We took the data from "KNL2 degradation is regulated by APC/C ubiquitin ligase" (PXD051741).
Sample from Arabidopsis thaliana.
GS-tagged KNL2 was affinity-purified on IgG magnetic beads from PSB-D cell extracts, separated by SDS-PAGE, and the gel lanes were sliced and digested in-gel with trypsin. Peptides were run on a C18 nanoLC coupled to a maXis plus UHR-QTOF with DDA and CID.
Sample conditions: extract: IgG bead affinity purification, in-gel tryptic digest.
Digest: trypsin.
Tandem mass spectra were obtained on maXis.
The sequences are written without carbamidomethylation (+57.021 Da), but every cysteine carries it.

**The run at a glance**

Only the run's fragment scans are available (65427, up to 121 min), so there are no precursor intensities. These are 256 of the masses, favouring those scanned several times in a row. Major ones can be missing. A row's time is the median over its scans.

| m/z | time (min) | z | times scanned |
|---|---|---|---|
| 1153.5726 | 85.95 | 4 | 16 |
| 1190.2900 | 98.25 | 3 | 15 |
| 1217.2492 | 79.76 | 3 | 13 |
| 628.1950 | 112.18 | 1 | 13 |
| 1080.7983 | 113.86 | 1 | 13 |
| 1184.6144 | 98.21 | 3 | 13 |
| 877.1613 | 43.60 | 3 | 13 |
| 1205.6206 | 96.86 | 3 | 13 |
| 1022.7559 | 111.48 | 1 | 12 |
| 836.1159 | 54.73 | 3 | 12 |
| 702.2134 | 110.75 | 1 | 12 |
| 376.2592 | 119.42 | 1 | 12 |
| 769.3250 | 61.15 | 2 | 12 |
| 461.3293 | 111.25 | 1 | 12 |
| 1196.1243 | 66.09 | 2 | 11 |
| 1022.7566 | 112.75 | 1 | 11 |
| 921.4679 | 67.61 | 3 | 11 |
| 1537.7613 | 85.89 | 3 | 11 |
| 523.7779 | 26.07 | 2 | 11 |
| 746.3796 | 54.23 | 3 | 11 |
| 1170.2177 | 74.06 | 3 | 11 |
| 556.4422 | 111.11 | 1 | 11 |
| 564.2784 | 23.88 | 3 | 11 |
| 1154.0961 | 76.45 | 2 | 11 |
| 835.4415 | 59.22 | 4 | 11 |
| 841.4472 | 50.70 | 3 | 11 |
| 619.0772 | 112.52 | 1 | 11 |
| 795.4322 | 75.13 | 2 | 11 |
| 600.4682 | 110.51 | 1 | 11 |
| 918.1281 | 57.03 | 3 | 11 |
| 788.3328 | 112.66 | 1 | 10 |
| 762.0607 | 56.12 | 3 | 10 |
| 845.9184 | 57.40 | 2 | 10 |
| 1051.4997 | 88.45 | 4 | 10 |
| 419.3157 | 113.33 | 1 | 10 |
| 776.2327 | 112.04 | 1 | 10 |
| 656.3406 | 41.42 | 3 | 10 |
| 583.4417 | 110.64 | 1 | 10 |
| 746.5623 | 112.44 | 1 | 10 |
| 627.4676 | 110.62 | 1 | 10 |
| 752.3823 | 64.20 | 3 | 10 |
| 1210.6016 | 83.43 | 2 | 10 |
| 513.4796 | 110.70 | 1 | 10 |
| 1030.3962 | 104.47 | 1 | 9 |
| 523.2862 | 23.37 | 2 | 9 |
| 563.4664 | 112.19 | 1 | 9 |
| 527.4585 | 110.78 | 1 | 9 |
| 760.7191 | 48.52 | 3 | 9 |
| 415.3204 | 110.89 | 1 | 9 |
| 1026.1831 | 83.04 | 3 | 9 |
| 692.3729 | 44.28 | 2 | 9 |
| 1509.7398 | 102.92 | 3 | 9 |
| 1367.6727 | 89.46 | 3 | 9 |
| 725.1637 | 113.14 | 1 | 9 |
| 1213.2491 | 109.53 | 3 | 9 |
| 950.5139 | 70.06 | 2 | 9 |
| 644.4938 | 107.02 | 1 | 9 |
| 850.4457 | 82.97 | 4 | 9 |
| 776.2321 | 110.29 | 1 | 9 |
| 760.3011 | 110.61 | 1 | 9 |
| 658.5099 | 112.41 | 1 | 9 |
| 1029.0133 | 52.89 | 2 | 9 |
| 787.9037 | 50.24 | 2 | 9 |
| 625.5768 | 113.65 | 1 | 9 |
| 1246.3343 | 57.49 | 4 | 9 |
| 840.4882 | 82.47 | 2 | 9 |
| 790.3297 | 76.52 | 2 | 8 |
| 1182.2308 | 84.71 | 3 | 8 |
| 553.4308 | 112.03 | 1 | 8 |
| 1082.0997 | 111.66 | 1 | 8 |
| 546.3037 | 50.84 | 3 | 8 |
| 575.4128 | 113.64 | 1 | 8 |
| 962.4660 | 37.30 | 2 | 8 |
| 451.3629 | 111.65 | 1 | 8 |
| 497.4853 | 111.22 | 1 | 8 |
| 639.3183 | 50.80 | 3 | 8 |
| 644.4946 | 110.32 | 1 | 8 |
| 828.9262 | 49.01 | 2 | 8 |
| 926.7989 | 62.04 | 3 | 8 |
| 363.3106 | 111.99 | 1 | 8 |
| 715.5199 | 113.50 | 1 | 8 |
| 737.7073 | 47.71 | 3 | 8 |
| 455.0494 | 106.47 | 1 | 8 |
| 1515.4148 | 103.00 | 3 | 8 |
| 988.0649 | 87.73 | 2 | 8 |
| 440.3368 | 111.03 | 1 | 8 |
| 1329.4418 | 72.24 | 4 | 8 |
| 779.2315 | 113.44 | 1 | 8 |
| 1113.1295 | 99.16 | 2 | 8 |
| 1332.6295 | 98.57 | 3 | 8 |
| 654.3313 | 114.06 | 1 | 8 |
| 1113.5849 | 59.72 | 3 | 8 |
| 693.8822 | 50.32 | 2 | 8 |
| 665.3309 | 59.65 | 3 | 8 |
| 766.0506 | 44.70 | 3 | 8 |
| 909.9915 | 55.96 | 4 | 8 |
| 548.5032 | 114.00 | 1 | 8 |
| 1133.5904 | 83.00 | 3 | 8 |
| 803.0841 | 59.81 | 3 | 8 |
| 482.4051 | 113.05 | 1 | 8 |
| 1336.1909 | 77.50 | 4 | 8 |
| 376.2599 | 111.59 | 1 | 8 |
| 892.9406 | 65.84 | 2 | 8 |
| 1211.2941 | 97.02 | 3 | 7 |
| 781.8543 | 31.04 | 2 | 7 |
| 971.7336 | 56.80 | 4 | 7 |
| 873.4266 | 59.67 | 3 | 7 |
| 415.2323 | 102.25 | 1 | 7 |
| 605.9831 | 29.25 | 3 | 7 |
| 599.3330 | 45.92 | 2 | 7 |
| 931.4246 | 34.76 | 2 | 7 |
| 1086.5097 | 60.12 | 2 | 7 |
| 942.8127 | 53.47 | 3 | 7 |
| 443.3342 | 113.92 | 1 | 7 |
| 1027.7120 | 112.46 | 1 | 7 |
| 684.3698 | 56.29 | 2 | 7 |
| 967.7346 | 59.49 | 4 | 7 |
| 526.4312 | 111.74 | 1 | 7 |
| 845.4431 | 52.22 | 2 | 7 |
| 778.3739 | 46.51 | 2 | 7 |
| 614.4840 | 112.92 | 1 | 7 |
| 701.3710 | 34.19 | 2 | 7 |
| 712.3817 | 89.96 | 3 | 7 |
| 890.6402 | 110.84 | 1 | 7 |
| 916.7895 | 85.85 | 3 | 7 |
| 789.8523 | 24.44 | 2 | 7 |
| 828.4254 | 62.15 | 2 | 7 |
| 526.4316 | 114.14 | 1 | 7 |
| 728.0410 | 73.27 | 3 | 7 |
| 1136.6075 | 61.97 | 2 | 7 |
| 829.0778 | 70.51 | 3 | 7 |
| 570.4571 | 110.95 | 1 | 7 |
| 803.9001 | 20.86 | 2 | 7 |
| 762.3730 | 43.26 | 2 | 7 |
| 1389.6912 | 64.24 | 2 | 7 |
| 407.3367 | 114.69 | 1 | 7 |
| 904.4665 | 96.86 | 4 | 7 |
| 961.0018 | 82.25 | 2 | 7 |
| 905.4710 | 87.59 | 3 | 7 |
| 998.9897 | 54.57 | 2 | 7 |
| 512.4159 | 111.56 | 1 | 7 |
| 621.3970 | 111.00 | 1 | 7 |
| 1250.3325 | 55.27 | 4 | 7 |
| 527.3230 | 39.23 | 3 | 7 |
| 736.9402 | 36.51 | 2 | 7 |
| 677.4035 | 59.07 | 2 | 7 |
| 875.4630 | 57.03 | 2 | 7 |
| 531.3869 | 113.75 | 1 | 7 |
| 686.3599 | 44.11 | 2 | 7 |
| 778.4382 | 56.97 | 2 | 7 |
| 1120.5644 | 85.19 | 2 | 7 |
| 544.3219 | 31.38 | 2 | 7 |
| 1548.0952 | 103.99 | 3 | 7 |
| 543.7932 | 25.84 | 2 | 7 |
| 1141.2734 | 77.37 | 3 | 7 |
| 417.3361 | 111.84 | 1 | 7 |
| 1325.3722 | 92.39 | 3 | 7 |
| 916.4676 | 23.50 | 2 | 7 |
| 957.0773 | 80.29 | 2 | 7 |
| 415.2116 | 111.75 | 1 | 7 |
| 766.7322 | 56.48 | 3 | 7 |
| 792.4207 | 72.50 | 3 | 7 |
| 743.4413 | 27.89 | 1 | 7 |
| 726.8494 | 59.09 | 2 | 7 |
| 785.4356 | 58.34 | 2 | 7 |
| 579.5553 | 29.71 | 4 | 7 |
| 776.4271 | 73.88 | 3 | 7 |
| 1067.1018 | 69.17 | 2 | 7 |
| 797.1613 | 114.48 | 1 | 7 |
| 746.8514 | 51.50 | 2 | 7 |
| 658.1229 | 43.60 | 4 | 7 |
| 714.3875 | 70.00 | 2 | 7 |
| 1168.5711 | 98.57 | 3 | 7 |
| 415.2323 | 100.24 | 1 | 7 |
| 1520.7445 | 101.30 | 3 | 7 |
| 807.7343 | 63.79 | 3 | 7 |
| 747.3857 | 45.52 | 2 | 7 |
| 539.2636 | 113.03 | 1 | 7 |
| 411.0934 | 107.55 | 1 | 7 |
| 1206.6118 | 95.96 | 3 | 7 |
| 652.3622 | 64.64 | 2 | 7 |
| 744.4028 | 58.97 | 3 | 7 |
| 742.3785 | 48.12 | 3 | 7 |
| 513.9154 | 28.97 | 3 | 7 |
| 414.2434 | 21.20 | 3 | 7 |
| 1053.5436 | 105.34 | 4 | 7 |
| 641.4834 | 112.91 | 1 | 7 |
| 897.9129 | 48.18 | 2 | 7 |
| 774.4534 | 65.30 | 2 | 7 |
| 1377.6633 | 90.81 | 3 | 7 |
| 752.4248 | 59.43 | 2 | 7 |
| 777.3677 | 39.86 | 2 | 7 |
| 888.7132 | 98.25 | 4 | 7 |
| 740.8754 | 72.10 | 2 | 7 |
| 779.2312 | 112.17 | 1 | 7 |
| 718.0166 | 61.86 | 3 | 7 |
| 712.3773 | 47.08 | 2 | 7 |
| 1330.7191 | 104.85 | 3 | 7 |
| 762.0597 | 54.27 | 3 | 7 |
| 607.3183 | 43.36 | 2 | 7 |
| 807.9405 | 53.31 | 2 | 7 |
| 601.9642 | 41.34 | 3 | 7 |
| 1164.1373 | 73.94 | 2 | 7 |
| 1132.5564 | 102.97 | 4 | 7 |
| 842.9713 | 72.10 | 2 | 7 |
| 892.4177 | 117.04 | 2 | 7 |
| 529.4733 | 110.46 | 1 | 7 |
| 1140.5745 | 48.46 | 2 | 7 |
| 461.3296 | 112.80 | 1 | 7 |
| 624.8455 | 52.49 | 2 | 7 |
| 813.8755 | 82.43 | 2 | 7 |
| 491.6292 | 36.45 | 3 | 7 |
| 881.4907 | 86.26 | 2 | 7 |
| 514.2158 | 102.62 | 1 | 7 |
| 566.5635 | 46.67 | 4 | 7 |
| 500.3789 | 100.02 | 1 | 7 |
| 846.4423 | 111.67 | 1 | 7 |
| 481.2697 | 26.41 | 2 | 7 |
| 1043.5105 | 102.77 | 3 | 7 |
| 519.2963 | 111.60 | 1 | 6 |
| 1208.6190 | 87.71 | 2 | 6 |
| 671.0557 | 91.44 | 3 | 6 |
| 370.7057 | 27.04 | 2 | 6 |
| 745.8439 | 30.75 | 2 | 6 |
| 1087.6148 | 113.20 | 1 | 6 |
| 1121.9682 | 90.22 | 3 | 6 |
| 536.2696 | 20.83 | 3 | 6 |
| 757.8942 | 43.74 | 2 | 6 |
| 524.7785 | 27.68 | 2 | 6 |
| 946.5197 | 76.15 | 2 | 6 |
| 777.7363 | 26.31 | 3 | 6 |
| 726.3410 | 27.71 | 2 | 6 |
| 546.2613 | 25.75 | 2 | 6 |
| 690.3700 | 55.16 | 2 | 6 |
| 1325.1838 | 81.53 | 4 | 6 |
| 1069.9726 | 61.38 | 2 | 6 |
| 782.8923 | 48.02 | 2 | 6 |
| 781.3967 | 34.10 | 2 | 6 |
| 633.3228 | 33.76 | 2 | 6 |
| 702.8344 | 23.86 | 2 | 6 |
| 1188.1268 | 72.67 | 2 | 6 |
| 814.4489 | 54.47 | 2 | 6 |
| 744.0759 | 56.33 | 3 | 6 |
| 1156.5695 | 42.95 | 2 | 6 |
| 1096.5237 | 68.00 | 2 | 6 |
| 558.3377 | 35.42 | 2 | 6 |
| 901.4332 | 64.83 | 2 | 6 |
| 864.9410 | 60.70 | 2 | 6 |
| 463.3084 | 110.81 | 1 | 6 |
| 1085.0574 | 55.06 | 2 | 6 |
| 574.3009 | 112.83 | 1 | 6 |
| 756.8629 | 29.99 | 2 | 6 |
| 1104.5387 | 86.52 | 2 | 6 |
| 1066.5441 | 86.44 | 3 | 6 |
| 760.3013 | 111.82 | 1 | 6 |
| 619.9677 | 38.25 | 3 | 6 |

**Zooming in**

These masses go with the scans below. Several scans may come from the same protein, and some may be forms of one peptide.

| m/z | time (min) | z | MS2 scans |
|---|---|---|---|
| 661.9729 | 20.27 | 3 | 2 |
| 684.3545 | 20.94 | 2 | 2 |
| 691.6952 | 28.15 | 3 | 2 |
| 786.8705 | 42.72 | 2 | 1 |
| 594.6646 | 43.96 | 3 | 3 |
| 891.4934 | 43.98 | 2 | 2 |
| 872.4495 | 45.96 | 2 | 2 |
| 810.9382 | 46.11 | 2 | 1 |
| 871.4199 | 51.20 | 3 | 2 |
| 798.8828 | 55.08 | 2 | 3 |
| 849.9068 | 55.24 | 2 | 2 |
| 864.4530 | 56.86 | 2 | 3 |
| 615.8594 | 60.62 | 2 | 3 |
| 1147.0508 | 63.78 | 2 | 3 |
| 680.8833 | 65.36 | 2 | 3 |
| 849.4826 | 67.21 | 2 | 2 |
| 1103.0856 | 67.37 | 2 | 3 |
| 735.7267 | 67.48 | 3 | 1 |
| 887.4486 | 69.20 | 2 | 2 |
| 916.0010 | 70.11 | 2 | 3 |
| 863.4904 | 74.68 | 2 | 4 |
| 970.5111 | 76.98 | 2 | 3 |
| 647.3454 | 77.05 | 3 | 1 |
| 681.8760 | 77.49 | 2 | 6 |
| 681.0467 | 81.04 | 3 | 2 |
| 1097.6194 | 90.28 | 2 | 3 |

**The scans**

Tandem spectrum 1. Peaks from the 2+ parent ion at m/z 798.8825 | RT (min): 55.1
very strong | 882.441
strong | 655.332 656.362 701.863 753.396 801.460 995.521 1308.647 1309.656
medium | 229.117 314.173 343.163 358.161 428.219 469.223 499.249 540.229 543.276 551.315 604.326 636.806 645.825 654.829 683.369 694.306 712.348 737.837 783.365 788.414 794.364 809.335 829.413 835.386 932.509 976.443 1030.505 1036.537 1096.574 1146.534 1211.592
Potential peptides:
- SSNPDTIEAMFASVK (confident, 99%)
From: Protein ILITYHIA (ILA, F4I893)
Labelled peaks:
ion	m/z
int. IEA	314.173
y5	551.315
y12-H2O^2+	645.825
y12^2+	654.829
y7	753.396
y8	882.441
y9	995.521
y10	1096.574
y11	1211.592
y12	1308.647
y12 13C	1309.656

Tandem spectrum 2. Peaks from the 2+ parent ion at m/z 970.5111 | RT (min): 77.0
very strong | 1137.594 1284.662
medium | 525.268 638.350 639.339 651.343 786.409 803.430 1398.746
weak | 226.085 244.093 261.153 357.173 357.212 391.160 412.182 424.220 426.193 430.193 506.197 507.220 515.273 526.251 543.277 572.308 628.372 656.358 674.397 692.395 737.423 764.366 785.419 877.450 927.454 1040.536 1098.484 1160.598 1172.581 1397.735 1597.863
Potential peptides:
- ENVSLLFPIFENYLNK (confident, 99%)
From: Protein ILITYHIA (ILA, F4I893)
Labelled peaks:
ion	m/z
b2-H2O	226.085
b2	244.093
y2	261.153
y3-NH3	357.212
int. FEN	391.160
b4-H2O	412.182
b4	430.193
b5-H2O	525.268
b5-NH3	526.251
b5	543.277
b6-H2O	638.350
b6-NH3	639.339
y5	651.343
b6	656.358
int. PIFENY	764.366
b7-H2O	785.419
b7-NH3	786.409
b7	803.430
y7	927.454
y8	1040.536
y9	1137.594
y10	1284.662
y11	1397.735
y13	1597.863

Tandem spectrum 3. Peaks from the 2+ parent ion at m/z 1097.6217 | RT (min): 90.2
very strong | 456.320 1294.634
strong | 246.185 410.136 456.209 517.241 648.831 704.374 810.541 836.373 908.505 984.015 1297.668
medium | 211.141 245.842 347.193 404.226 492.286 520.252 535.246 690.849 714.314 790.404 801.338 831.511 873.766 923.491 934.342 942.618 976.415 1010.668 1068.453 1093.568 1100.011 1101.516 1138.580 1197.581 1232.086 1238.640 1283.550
Potential peptides:
- NPDTISQISDLLSPLIQLVK (tentative, 60%)
From: Protein ILITYHIA (ILA, F4I893), if the peptide is right
Labelled peaks:
ion	m/z
y2	246.185
y7	810.541
y9	1010.668
b12	1297.668

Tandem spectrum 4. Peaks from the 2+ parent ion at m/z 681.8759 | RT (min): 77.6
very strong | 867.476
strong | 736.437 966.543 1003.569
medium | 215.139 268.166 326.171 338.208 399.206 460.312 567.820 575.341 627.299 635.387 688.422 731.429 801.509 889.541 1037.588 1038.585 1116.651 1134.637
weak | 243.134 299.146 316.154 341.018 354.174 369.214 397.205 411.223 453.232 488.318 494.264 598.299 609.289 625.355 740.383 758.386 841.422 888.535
Potential peptides:
- DLPAVMTFLISR (confident, 99%)
From: Protein ILITYHIA (ILA, F4I893)
Labelled peaks:
ion	m/z
int. PAV	268.166
b3	326.171
a4	369.214
b4	397.205
int. PAVM	399.206
y4	488.318
y10^2+	567.820
y5	635.387
y6	736.437
y7	867.476
y8	966.543
y9	1037.588
y10	1134.637

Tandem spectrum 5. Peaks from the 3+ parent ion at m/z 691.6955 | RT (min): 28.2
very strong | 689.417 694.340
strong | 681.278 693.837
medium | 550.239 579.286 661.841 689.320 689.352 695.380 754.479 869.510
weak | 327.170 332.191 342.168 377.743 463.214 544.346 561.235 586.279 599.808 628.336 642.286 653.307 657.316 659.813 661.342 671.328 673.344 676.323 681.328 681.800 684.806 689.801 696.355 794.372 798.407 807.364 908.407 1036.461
Potential peptides:
- IVKEESSESSQDPILVGQK (tentative, 60%)
From: Emb|CAB71880.1 (MNU2, Q9FIC2), if the peptide is right
Labelled peaks:
ion	m/z
y3	332.191
y7^2+	377.743
y5	544.346
y7	754.479
y8	869.510

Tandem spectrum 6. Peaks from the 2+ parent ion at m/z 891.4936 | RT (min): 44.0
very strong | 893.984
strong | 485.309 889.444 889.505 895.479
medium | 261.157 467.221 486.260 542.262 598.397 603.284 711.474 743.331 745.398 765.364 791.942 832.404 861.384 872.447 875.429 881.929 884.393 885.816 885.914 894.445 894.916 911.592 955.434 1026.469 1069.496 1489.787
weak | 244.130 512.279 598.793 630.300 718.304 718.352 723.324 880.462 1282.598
Potential peptides:
- LSHEEFQTVILPAAVK (fairly confident, 90%)
From: Protein ILITYHIA (ILA, F4I893)
Labelled peaks:
ion	m/z
b4	467.221
y5	485.309
y6	598.397
y7	711.474
b6	743.331
y9	911.592
b8-NH3	955.434

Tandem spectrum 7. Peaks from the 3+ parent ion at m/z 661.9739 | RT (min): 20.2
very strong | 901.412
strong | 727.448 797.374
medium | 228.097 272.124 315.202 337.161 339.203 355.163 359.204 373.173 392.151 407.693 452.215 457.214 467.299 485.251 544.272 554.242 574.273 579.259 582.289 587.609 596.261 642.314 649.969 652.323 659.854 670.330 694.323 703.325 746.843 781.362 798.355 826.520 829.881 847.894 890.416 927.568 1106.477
Potential peptides:
- STTTTSGSNFVSGSSHSPSR (fairly confident, 90%)
From: Emb|CAB71880.1 (MNU2, Q9FIC2)
Labelled peaks:
ion	m/z
b3-H2O	272.124
y3	359.204
b4-H2O	373.173
y8^2+	407.693
y11^2+	574.273
b6	579.259
y6-H2O	652.323
y6	670.330
y14-H2O^2+	694.323
y14^2+	703.325
y15^2+	746.843
y16^2+	797.374
y17^2+	847.894
y9	901.412

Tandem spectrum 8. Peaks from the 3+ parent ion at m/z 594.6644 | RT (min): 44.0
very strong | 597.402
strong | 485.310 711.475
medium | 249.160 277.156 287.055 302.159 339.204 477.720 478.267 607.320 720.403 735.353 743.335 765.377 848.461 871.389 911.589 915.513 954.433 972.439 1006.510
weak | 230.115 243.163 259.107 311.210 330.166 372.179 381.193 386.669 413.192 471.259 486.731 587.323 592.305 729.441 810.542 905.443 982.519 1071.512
The same neutral mass as scan 6, at another charge and at about the same time. The peaks in common include that scan's b6, y5, y7 and y9.
Potential peptides:
- LSHEEFQTVILPAAVK (fairly confident, 90%)
From: Protein ILITYHIA (ILA, F4I893)
Labelled peaks:
ion	m/z
int. PAAV	339.204
b8-H2O^2+	477.720
y5	485.310
b8^2+	486.731
y7	711.475
b6	743.335
y8	810.542
b7	871.389
y9	911.589
b8-H2O	954.433
b8	972.439
b9	1071.512

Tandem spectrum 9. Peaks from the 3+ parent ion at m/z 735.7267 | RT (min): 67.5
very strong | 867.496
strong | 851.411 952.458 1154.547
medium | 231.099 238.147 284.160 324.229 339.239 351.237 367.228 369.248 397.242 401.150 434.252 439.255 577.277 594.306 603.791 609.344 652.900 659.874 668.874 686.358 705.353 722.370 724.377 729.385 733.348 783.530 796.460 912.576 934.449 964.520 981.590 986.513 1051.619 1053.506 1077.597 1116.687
Potential peptides:
- IPLLDPFAIATTTEQSSSSVK (fairly confident, 90%)
From: Emb|CAB71880.1 (MNU2, Q9FIC2)
Labelled peaks:
ion	m/z
int. TE	231.099
b3	324.229
int. PLLD	439.255
y6-NH3	577.277
y6	594.306
y14^2+	705.353
y7	722.370
b7	796.460
y8	851.411
b8	867.496
y9-H2O	934.449
y9	952.458
b10	1051.619
y10	1053.506
y11	1154.547

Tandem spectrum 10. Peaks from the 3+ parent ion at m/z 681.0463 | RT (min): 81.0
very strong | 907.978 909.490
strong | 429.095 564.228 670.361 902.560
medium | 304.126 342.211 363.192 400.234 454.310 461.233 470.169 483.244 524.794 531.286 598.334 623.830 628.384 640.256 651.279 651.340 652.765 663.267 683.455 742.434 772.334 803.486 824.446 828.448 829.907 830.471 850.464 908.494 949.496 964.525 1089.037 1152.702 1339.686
Potential peptides:
- LLDESSMLHLVTLLISEK (confident, 99%)
From: Emb|CAB71880.1 (MNU2, Q9FIC2)
Labelled peaks:
ion	m/z
y3	363.192
b12^2+	670.361
y13^2+	742.434
y7	803.486
y15^2+	850.464
y8	902.560
y16^2+	907.978
y17^2+	964.525
y10	1152.702
b12	1339.686

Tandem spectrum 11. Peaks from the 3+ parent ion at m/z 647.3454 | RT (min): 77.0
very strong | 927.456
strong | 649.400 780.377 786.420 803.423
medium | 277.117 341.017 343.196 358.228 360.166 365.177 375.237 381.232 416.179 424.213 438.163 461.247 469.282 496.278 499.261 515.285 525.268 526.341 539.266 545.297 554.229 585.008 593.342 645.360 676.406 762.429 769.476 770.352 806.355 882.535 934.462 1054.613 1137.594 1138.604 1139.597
The same neutral mass as scan 2, at another charge and at about the same time. Shared peaks include scan 2's b7, y7 and y9.
Potential peptides:
- ENVSLLFPIFENYLNK (tentative, 60%)
From: Protein ILITYHIA (ILA, F4I893), if the peptide is right
Labelled peaks:
ion	m/z
b5-H2O	525.268
int. FENY	554.229
y6	780.377
b7	803.423
y7	927.456
y9	1137.594
y9 13C	1138.604

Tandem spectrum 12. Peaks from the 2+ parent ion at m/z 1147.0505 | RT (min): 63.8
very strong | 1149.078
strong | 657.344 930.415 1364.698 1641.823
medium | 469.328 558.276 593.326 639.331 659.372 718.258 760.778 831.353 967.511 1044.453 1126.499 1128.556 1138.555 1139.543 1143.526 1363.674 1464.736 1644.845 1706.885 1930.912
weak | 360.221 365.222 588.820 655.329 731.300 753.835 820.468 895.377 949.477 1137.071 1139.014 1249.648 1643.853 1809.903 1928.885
Potential peptides:
- DSSGNQELVNVDSQVQDIFAK (fairly confident, 90%)
From: Emb|CAB71880.1 (MNU2, Q9FIC2)
Labelled peaks:
ion	m/z
y3	365.222
y5	593.326
b7	718.258
y7	820.468
b8	831.353
b9	930.415
b10	1044.453
b11-NH3	1126.499
precursor-NH3^2+	1138.555
b11	1143.526
y11	1249.648
y12	1363.674
b18	1928.885

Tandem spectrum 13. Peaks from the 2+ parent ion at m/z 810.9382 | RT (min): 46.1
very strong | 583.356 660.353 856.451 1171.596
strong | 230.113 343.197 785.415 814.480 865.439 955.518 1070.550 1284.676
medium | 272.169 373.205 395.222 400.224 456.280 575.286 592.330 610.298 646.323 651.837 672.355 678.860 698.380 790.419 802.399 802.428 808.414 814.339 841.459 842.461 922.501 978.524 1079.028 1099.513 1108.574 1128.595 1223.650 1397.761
Potential peptides:
- IATNIWIALHDPEK (fairly confident, 90%)
From: Protein ILITYHIA (ILA, F4I893)
Labelled peaks:
ion	m/z
y3	373.205
b4	400.224
precursor-NH3^2+	802.428
y8	922.501
y9	1108.574

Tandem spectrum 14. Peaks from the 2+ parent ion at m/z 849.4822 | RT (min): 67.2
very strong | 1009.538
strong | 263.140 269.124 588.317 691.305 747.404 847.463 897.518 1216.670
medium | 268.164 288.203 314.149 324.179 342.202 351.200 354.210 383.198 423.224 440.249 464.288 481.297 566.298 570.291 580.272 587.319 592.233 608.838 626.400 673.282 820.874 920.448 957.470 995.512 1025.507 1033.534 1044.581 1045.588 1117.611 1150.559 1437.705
Potential peptides:
- GPITITAFGDVLQLPR (fairly confident, 90%)
From: Emb|CAB71880.1 (MNU2, Q9FIC2)
Labelled peaks:
ion	m/z
b3	268.164
b4-H2O	351.200
b5-H2O	464.288
y11^2+	608.838
y5	626.400
y8	897.518
y9	1044.581
y9 13C	1045.588
y11	1216.670

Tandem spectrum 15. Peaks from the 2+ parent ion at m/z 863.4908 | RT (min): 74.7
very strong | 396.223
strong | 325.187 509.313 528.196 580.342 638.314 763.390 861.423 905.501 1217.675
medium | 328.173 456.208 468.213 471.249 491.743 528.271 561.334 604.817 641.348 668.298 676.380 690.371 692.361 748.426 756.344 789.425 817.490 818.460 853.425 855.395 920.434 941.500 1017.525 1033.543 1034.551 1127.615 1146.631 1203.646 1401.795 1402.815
Potential peptides:
- [+26.0157]-QGIALALQSAADVLTTK (fairly confident, 90%)
From: Protein ILITYHIA (ILA, F4I893)
Labelled peaks:
ion	m/z
b3	325.187
b4	396.223
b5	509.313
b6	580.342
y6	676.380
y8	818.460
y9	905.501
y10	1033.543
y11	1146.631
y12	1217.675
y14	1401.795

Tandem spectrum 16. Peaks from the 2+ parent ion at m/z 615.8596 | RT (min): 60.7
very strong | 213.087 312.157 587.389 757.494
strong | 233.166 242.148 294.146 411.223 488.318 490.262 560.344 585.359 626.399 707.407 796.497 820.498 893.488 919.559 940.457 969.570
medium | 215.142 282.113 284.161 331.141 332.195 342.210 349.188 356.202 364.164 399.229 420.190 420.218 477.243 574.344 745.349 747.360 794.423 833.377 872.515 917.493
Potential peptides:
- [+26.0157]-EGVVIFTGALAK (tentative, 40%)
From: Protein ILITYHIA (ILA, F4I893), if the peptide is right
Labelled peaks:
ion	m/z
b2	213.087
a3	284.161
b3-H2O	294.146
b3	312.157
b4	411.223
y6	560.344
y7	707.407
y8	820.498
y9	919.559

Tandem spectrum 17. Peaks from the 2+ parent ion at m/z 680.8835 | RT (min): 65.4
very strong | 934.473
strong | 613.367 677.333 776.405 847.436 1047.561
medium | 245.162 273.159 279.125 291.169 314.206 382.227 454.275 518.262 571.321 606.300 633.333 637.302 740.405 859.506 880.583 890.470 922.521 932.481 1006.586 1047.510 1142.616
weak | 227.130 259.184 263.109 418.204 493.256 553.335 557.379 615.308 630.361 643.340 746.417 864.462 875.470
Potential peptides:
- LSILSAVASWASR (confident, 99%)
From: Protein ILITYHIA (ILA, F4I893)
Labelled peaks:
ion	m/z
b3	314.206
y5	606.300
y6	677.333
y7	776.405
y8	847.436
y9	934.473
y10	1047.561
y11-H2O	1142.616

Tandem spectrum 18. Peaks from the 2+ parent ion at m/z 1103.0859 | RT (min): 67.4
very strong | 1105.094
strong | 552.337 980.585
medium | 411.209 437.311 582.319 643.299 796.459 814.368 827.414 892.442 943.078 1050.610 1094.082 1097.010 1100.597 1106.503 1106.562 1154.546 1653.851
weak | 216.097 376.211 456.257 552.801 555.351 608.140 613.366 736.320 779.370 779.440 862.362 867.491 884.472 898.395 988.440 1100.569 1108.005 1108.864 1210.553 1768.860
The same neutral mass as scan 9, in a different charge state and at about the same time. Shared peaks include that scan's b7, b8 and y11.
Potential peptides:
- IPLLDPFAIATTTEQSSSSVK (fairly confident, 90%)
From: Emb|CAB71880.1 (MNU2, Q9FIC2)
Labelled peaks:
ion	m/z
b4	437.311
b5	552.337
b7	796.459
y16^2+	827.414
b8	867.491
b9	980.585
precursor-H2O^2+	1094.082
y11	1154.546
y16	1653.851
y17	1768.860

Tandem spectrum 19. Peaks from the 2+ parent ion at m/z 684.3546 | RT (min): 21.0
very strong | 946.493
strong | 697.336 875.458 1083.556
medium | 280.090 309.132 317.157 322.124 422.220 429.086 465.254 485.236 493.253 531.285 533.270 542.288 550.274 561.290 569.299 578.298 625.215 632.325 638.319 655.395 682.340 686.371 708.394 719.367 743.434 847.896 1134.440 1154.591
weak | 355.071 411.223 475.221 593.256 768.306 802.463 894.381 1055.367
Potential peptides:
- NVAHAGVSVGSVDR (confident, 99%)
From: Emb|CAB71880.1 (MNU2, Q9FIC2)
Labelled peaks:
ion	m/z
b4	422.220
b5	493.253
y5	533.270
y11^2+	542.288
b6	550.274
y7	719.367
y9	875.458
y10	946.493
y11	1083.556
y12	1154.591

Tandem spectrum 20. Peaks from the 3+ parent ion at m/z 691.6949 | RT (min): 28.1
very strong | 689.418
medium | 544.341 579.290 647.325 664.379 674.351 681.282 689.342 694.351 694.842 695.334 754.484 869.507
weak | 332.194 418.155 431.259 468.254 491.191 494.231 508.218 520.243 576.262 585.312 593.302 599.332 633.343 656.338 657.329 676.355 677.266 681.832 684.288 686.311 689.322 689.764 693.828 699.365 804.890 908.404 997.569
Potential peptides:
- IVKEESSESSQDPILVGQK (fairly confident, 90%)
From: Emb|CAB71880.1 (MNU2, Q9FIC2)
Labelled peaks:
ion	m/z
y3	332.194
int. SSQD	418.155
y4	431.259
y5	544.341
b5	599.332
y13^2+	694.351
y7	754.484
y8	869.507
y9	997.569

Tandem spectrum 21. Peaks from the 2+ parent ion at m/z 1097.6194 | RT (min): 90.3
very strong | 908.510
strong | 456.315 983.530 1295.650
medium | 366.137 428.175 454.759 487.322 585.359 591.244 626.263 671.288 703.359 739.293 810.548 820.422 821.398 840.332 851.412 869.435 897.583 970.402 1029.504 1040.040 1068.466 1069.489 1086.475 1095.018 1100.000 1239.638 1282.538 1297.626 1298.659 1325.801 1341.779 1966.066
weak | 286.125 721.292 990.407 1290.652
Potential peptides:
- NPDTISQISDLLSPLIQLVK (fairly confident, 90%)
From: Protein ILITYHIA (ILA, F4I893)
Labelled peaks:
ion	m/z
b4	428.175
y4	487.322
y7	810.548
b8-H2O	851.412
b8	869.435
y8	897.583
y12	1325.801

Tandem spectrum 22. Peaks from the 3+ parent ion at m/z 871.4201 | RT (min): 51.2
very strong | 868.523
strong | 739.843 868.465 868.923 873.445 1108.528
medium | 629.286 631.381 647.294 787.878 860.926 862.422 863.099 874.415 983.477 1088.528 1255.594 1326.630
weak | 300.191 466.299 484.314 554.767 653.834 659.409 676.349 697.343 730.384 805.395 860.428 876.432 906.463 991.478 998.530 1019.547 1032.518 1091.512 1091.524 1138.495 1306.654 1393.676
Potential peptides:
- SSSQGTVPM[+15.9949]SQISPSFVAESVDEVK (fairly confident, 90%)
From: Emb|CAB71880.1 (MNU2, Q9FIC2)
Labelled peaks:
ion	m/z
b7-H2O	629.286
b7	647.294
y12^2+	653.834
y6	676.349
y13^2+	697.343
y7	805.395
y8	876.432
y18^2+	983.477
y12	1306.654
y13	1393.676

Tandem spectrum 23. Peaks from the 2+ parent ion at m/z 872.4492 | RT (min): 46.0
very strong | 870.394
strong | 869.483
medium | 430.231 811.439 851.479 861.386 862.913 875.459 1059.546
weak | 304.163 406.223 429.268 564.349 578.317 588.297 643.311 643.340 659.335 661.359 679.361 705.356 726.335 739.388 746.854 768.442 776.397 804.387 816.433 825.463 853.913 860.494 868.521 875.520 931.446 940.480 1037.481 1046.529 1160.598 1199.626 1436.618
Potential peptides:
- IGM[+15.9949]LNAVQELASAPEGK (fairly confident, 90%)
From: Protein ILITYHIA (ILA, F4I893)
Labelled peaks:
ion	m/z
y4	430.231
y6	588.297
y7	659.335
y14-NH3^2+	705.356
y12	1199.626

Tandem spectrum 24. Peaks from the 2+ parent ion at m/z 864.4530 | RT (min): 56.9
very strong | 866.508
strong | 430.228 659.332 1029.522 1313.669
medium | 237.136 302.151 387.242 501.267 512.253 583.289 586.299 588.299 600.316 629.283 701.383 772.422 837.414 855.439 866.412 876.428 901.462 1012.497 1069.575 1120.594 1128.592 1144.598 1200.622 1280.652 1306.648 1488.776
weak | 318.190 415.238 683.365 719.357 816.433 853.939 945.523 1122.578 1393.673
Against scan 23, this peptide measures about 15.99 Da lighter. Shared peaks include scan 23's y4, y6 and y7.
Potential peptides:
- IGMLNAVQELASAPEGK (confident, 99%)
From: Protein ILITYHIA (ILA, F4I893)
Labelled peaks:
ion	m/z
b3	302.151
a4	387.242
b4	415.238
y4	430.228
y5	501.267
b5-NH3	512.253
b6-NH3	583.289
y6	588.299
b6	600.316
y7	659.332
y8	772.422
precursor-H2O^2+	855.439
y9	901.462
y10-NH3	1012.497
y10	1029.522
b10	1069.575
y11	1128.592
b13-H2O	1280.652
y13	1313.669

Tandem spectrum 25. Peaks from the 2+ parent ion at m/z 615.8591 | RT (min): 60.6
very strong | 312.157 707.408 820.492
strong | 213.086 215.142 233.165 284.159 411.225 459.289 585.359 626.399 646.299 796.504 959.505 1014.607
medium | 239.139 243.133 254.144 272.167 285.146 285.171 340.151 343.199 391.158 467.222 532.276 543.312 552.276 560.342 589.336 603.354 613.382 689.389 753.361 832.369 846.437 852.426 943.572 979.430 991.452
Potential peptides:
- [+26.0157]-EGVVIFTGALAK (fairly confident, 90%)
From: Protein ILITYHIA (ILA, F4I893)
Labelled peaks:
ion	m/z
b2	213.086
a3	284.159
b3	312.157
int. TGAL	343.199
b4	411.225
y5	459.289
y6-NH3	543.312
y6	560.342
y7-H2O	689.389
y7	707.408
y8	820.492

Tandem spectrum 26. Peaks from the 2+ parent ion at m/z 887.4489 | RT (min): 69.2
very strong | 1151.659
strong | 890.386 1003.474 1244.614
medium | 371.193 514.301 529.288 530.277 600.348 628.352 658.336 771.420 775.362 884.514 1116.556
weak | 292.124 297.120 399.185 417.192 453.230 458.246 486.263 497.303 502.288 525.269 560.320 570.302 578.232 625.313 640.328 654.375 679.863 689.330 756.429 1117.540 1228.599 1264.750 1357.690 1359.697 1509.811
Potential peptides:
- ESSLLQILDSYYTNK (confident, 99%)
From: Emb|CAB71880.1 (MNU2, Q9FIC2)
Labelled peaks:
ion	m/z
b4-H2O	399.185
b4	417.192
a5	502.288
y4	525.269
b5	530.277
b6-H2O	640.328
b6	658.336
b7	771.420
y6	775.362
b8	884.514
y7	890.386
y8	1003.474
y9	1116.556
y10	1244.614
y11	1357.690

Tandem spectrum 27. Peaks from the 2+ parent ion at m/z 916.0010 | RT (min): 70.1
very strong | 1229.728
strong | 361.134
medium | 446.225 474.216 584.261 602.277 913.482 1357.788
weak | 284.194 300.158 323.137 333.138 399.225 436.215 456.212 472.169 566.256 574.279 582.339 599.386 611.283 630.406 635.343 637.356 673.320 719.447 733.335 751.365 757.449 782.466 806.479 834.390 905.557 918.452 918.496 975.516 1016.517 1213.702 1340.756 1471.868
Potential peptides:
- SSDAIQPNLVSFIAAGLK (fairly confident, 90%)
From: a variant or close relative of Protein ILITYHIA (ILA, F4I893)
Labelled peaks:
ion	m/z
int. DAI	300.158
a4	333.138
b4	361.134
a5	446.225
b5-H2O	456.212
b5	474.216
b6-H2O	584.261
b6	602.277
y7	719.447
y8	806.479
y9	905.557
y12	1229.728
y13-NH3	1340.756
y13	1357.788

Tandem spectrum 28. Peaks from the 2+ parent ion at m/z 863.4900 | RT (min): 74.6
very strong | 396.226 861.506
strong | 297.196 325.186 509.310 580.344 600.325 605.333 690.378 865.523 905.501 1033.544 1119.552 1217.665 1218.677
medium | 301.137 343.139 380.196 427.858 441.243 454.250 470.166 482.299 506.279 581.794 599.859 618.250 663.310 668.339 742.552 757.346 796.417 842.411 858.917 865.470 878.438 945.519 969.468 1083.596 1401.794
Potential peptides:
- [+26.0157]-QGIALALQSAADVLTTK (tentative, 40%)
From: Protein ILITYHIA (ILA, F4I893), if the peptide is right
Labelled peaks:
ion	m/z
a3	297.196
b3	325.186
b4	396.226
b5	509.310
b6	580.344
y12-H2O^2+	600.325
y9	905.501
y10	1033.544
y12	1217.665
y12 13C	1218.677
y14	1401.794

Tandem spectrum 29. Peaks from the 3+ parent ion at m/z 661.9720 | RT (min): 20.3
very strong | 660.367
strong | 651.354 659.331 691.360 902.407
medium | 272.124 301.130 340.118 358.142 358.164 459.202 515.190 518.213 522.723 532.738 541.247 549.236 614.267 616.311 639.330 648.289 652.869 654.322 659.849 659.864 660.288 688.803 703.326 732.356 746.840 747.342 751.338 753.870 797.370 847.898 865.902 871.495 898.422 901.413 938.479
Same precursor as scan 7 and at about the same time. Shared peaks include that scan's y9, y14^2+, y15^2+, y16^2+ and y17^2+.
Potential peptides:
- STTTTSGSNFVSGSSHSPSR (fairly confident, 90%)
From: Emb|CAB71880.1 (MNU2, Q9FIC2)
Labelled peaks:
ion	m/z
b3-H2O	272.124
y14^2+	703.326
y15^2+	746.840
y15^2+ 13C	747.342
y16^2+	797.370
y17^2+	847.898
y18^2+	898.422
y9	901.413

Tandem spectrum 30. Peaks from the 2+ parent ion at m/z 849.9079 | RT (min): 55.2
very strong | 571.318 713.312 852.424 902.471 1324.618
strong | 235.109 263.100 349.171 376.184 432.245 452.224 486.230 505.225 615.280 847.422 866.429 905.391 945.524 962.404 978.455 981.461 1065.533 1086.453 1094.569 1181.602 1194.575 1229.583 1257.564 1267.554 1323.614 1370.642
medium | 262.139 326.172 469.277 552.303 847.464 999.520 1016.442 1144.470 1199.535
Potential peptides:
- DFLEEYGYHLAVDK (confident, 99%)
From: Emb|CAB71880.1 (MNU2, Q9FIC2)
Labelled peaks:
ion	m/z
a2	235.109
y2	262.139
b2	263.100
b3	376.184
y4	432.245
b4	505.225
y8	902.471
y9	1065.533
y10	1194.575
b10	1267.554
y11	1323.614

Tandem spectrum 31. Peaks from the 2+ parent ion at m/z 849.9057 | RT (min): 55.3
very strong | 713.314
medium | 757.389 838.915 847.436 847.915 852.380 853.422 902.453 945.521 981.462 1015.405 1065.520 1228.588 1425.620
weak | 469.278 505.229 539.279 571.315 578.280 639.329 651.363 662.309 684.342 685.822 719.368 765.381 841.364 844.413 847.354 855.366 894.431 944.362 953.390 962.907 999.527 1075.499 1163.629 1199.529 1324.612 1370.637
Potential peptides:
- DFLEEYGYHLAVDK (tentative, 60%)
From: Emb|CAB71880.1 (MNU2, Q9FIC2), if the peptide is right
Labelled peaks:
ion	m/z
b4	505.229
y11^2+	662.309
y9	1065.520

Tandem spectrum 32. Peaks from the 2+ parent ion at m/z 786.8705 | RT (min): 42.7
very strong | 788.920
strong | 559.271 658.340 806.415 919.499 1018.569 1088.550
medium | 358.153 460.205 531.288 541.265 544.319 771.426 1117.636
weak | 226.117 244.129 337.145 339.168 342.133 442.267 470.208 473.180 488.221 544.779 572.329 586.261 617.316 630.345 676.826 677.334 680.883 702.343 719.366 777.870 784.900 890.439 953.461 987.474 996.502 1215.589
Potential peptides:
- YGHDLGTDYSGIFK (fairly confident, 90%)
From: Protein ILITYHIA (ILA, F4I893)
Labelled peaks:
ion	m/z
b3	358.153
b4	473.180
b5	586.261
y12^2+	676.826
y12^2+ 13C	677.334
precursor-H2O^2+	777.870
y9	987.474
y11	1215.589

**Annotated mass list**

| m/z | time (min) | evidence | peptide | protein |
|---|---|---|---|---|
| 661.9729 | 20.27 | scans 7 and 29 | STTTTSGSNFVSGSSHSPSR | MNU2 |
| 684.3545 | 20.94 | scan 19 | NVAHAGVSVGSVDR | MNU2 |
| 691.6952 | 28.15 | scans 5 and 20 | IVKEESSESSQDPILVGQK | MNU2 |
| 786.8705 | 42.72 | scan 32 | YGHDLGTDYSGIFK | ILA |
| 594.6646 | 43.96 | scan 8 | LSHEEFQTVILPAAVK | ILA |
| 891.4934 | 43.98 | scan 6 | LSHEEFQTVILPAAVK | ILA |
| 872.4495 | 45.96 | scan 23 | IGM[+15.9949]LNAVQELASAPEGK | ILA |
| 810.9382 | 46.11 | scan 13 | IATNIWIALHDPEK | ILA |
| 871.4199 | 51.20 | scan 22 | SSSQGTVPM[+15.9949]SQISPSFVAESVDEVK | MNU2 |
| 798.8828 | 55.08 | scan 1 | SSNPDTIEAMFASVK | ILA |
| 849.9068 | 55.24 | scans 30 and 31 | DFLEEYGYHLAVDK | MNU2 |
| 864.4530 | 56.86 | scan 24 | IGMLNAVQELASAPEGK | ILA |
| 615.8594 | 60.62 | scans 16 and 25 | [+26.0157]-EGVVIFTGALAK | ILA |
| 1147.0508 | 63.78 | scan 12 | DSSGNQELVNVDSQVQDIFAK | MNU2 |
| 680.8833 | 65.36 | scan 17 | LSILSAVASWASR | ILA |
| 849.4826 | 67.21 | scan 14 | GPITITAFGDVLQLPR | MNU2 |
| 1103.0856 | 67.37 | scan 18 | IPLLDPFAIATTTEQSSSSVK | MNU2 |
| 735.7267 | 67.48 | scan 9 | IPLLDPFAIATTTEQSSSSVK | MNU2 |
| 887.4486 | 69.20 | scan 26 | ESSLLQILDSYYTNK | MNU2 |
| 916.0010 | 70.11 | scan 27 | SSDAIQPNLVSFIAAGLK | a variant or close relative of ILA |
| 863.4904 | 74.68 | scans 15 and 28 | [+26.0157]-QGIALALQSAADVLTTK | ILA |
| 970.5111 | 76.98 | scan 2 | ENVSLLFPIFENYLNK | ILA |
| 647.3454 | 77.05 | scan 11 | ENVSLLFPIFENYLNK (uncertain) | ILA, if the peptide is right |
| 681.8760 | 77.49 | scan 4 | DLPAVMTFLISR | ILA |
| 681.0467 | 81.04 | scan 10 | LLDESSMLHLVTLLISEK | MNU2 |
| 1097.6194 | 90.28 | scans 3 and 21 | NPDTISQISDLLSPLIQLVK | ILA |

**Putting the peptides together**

- Scans 1, 2, 4, 6, 8, 13, 15, 17, 21, 23, 24, 25, 27 and 32: 12 peptides of Protein ILITYHIA (ILA, F4I893) or of its close relatives. Scans 3, 11, 16 and 28 may belong here too.
- Scans 7, 9, 10, 12, 14, 18, 19, 20, 22, 26, 29 and 30: 10 peptides of Emb|CAB71880.1 (MNU2, Q9FIC2). These scans cover residues 41-60, 108-123, 244-264, 419-437, 522-546, 583-603, 646-663, 716-729, 766-779 and 876-890 of its 924 residues. Scans 5 and 31 may belong here too.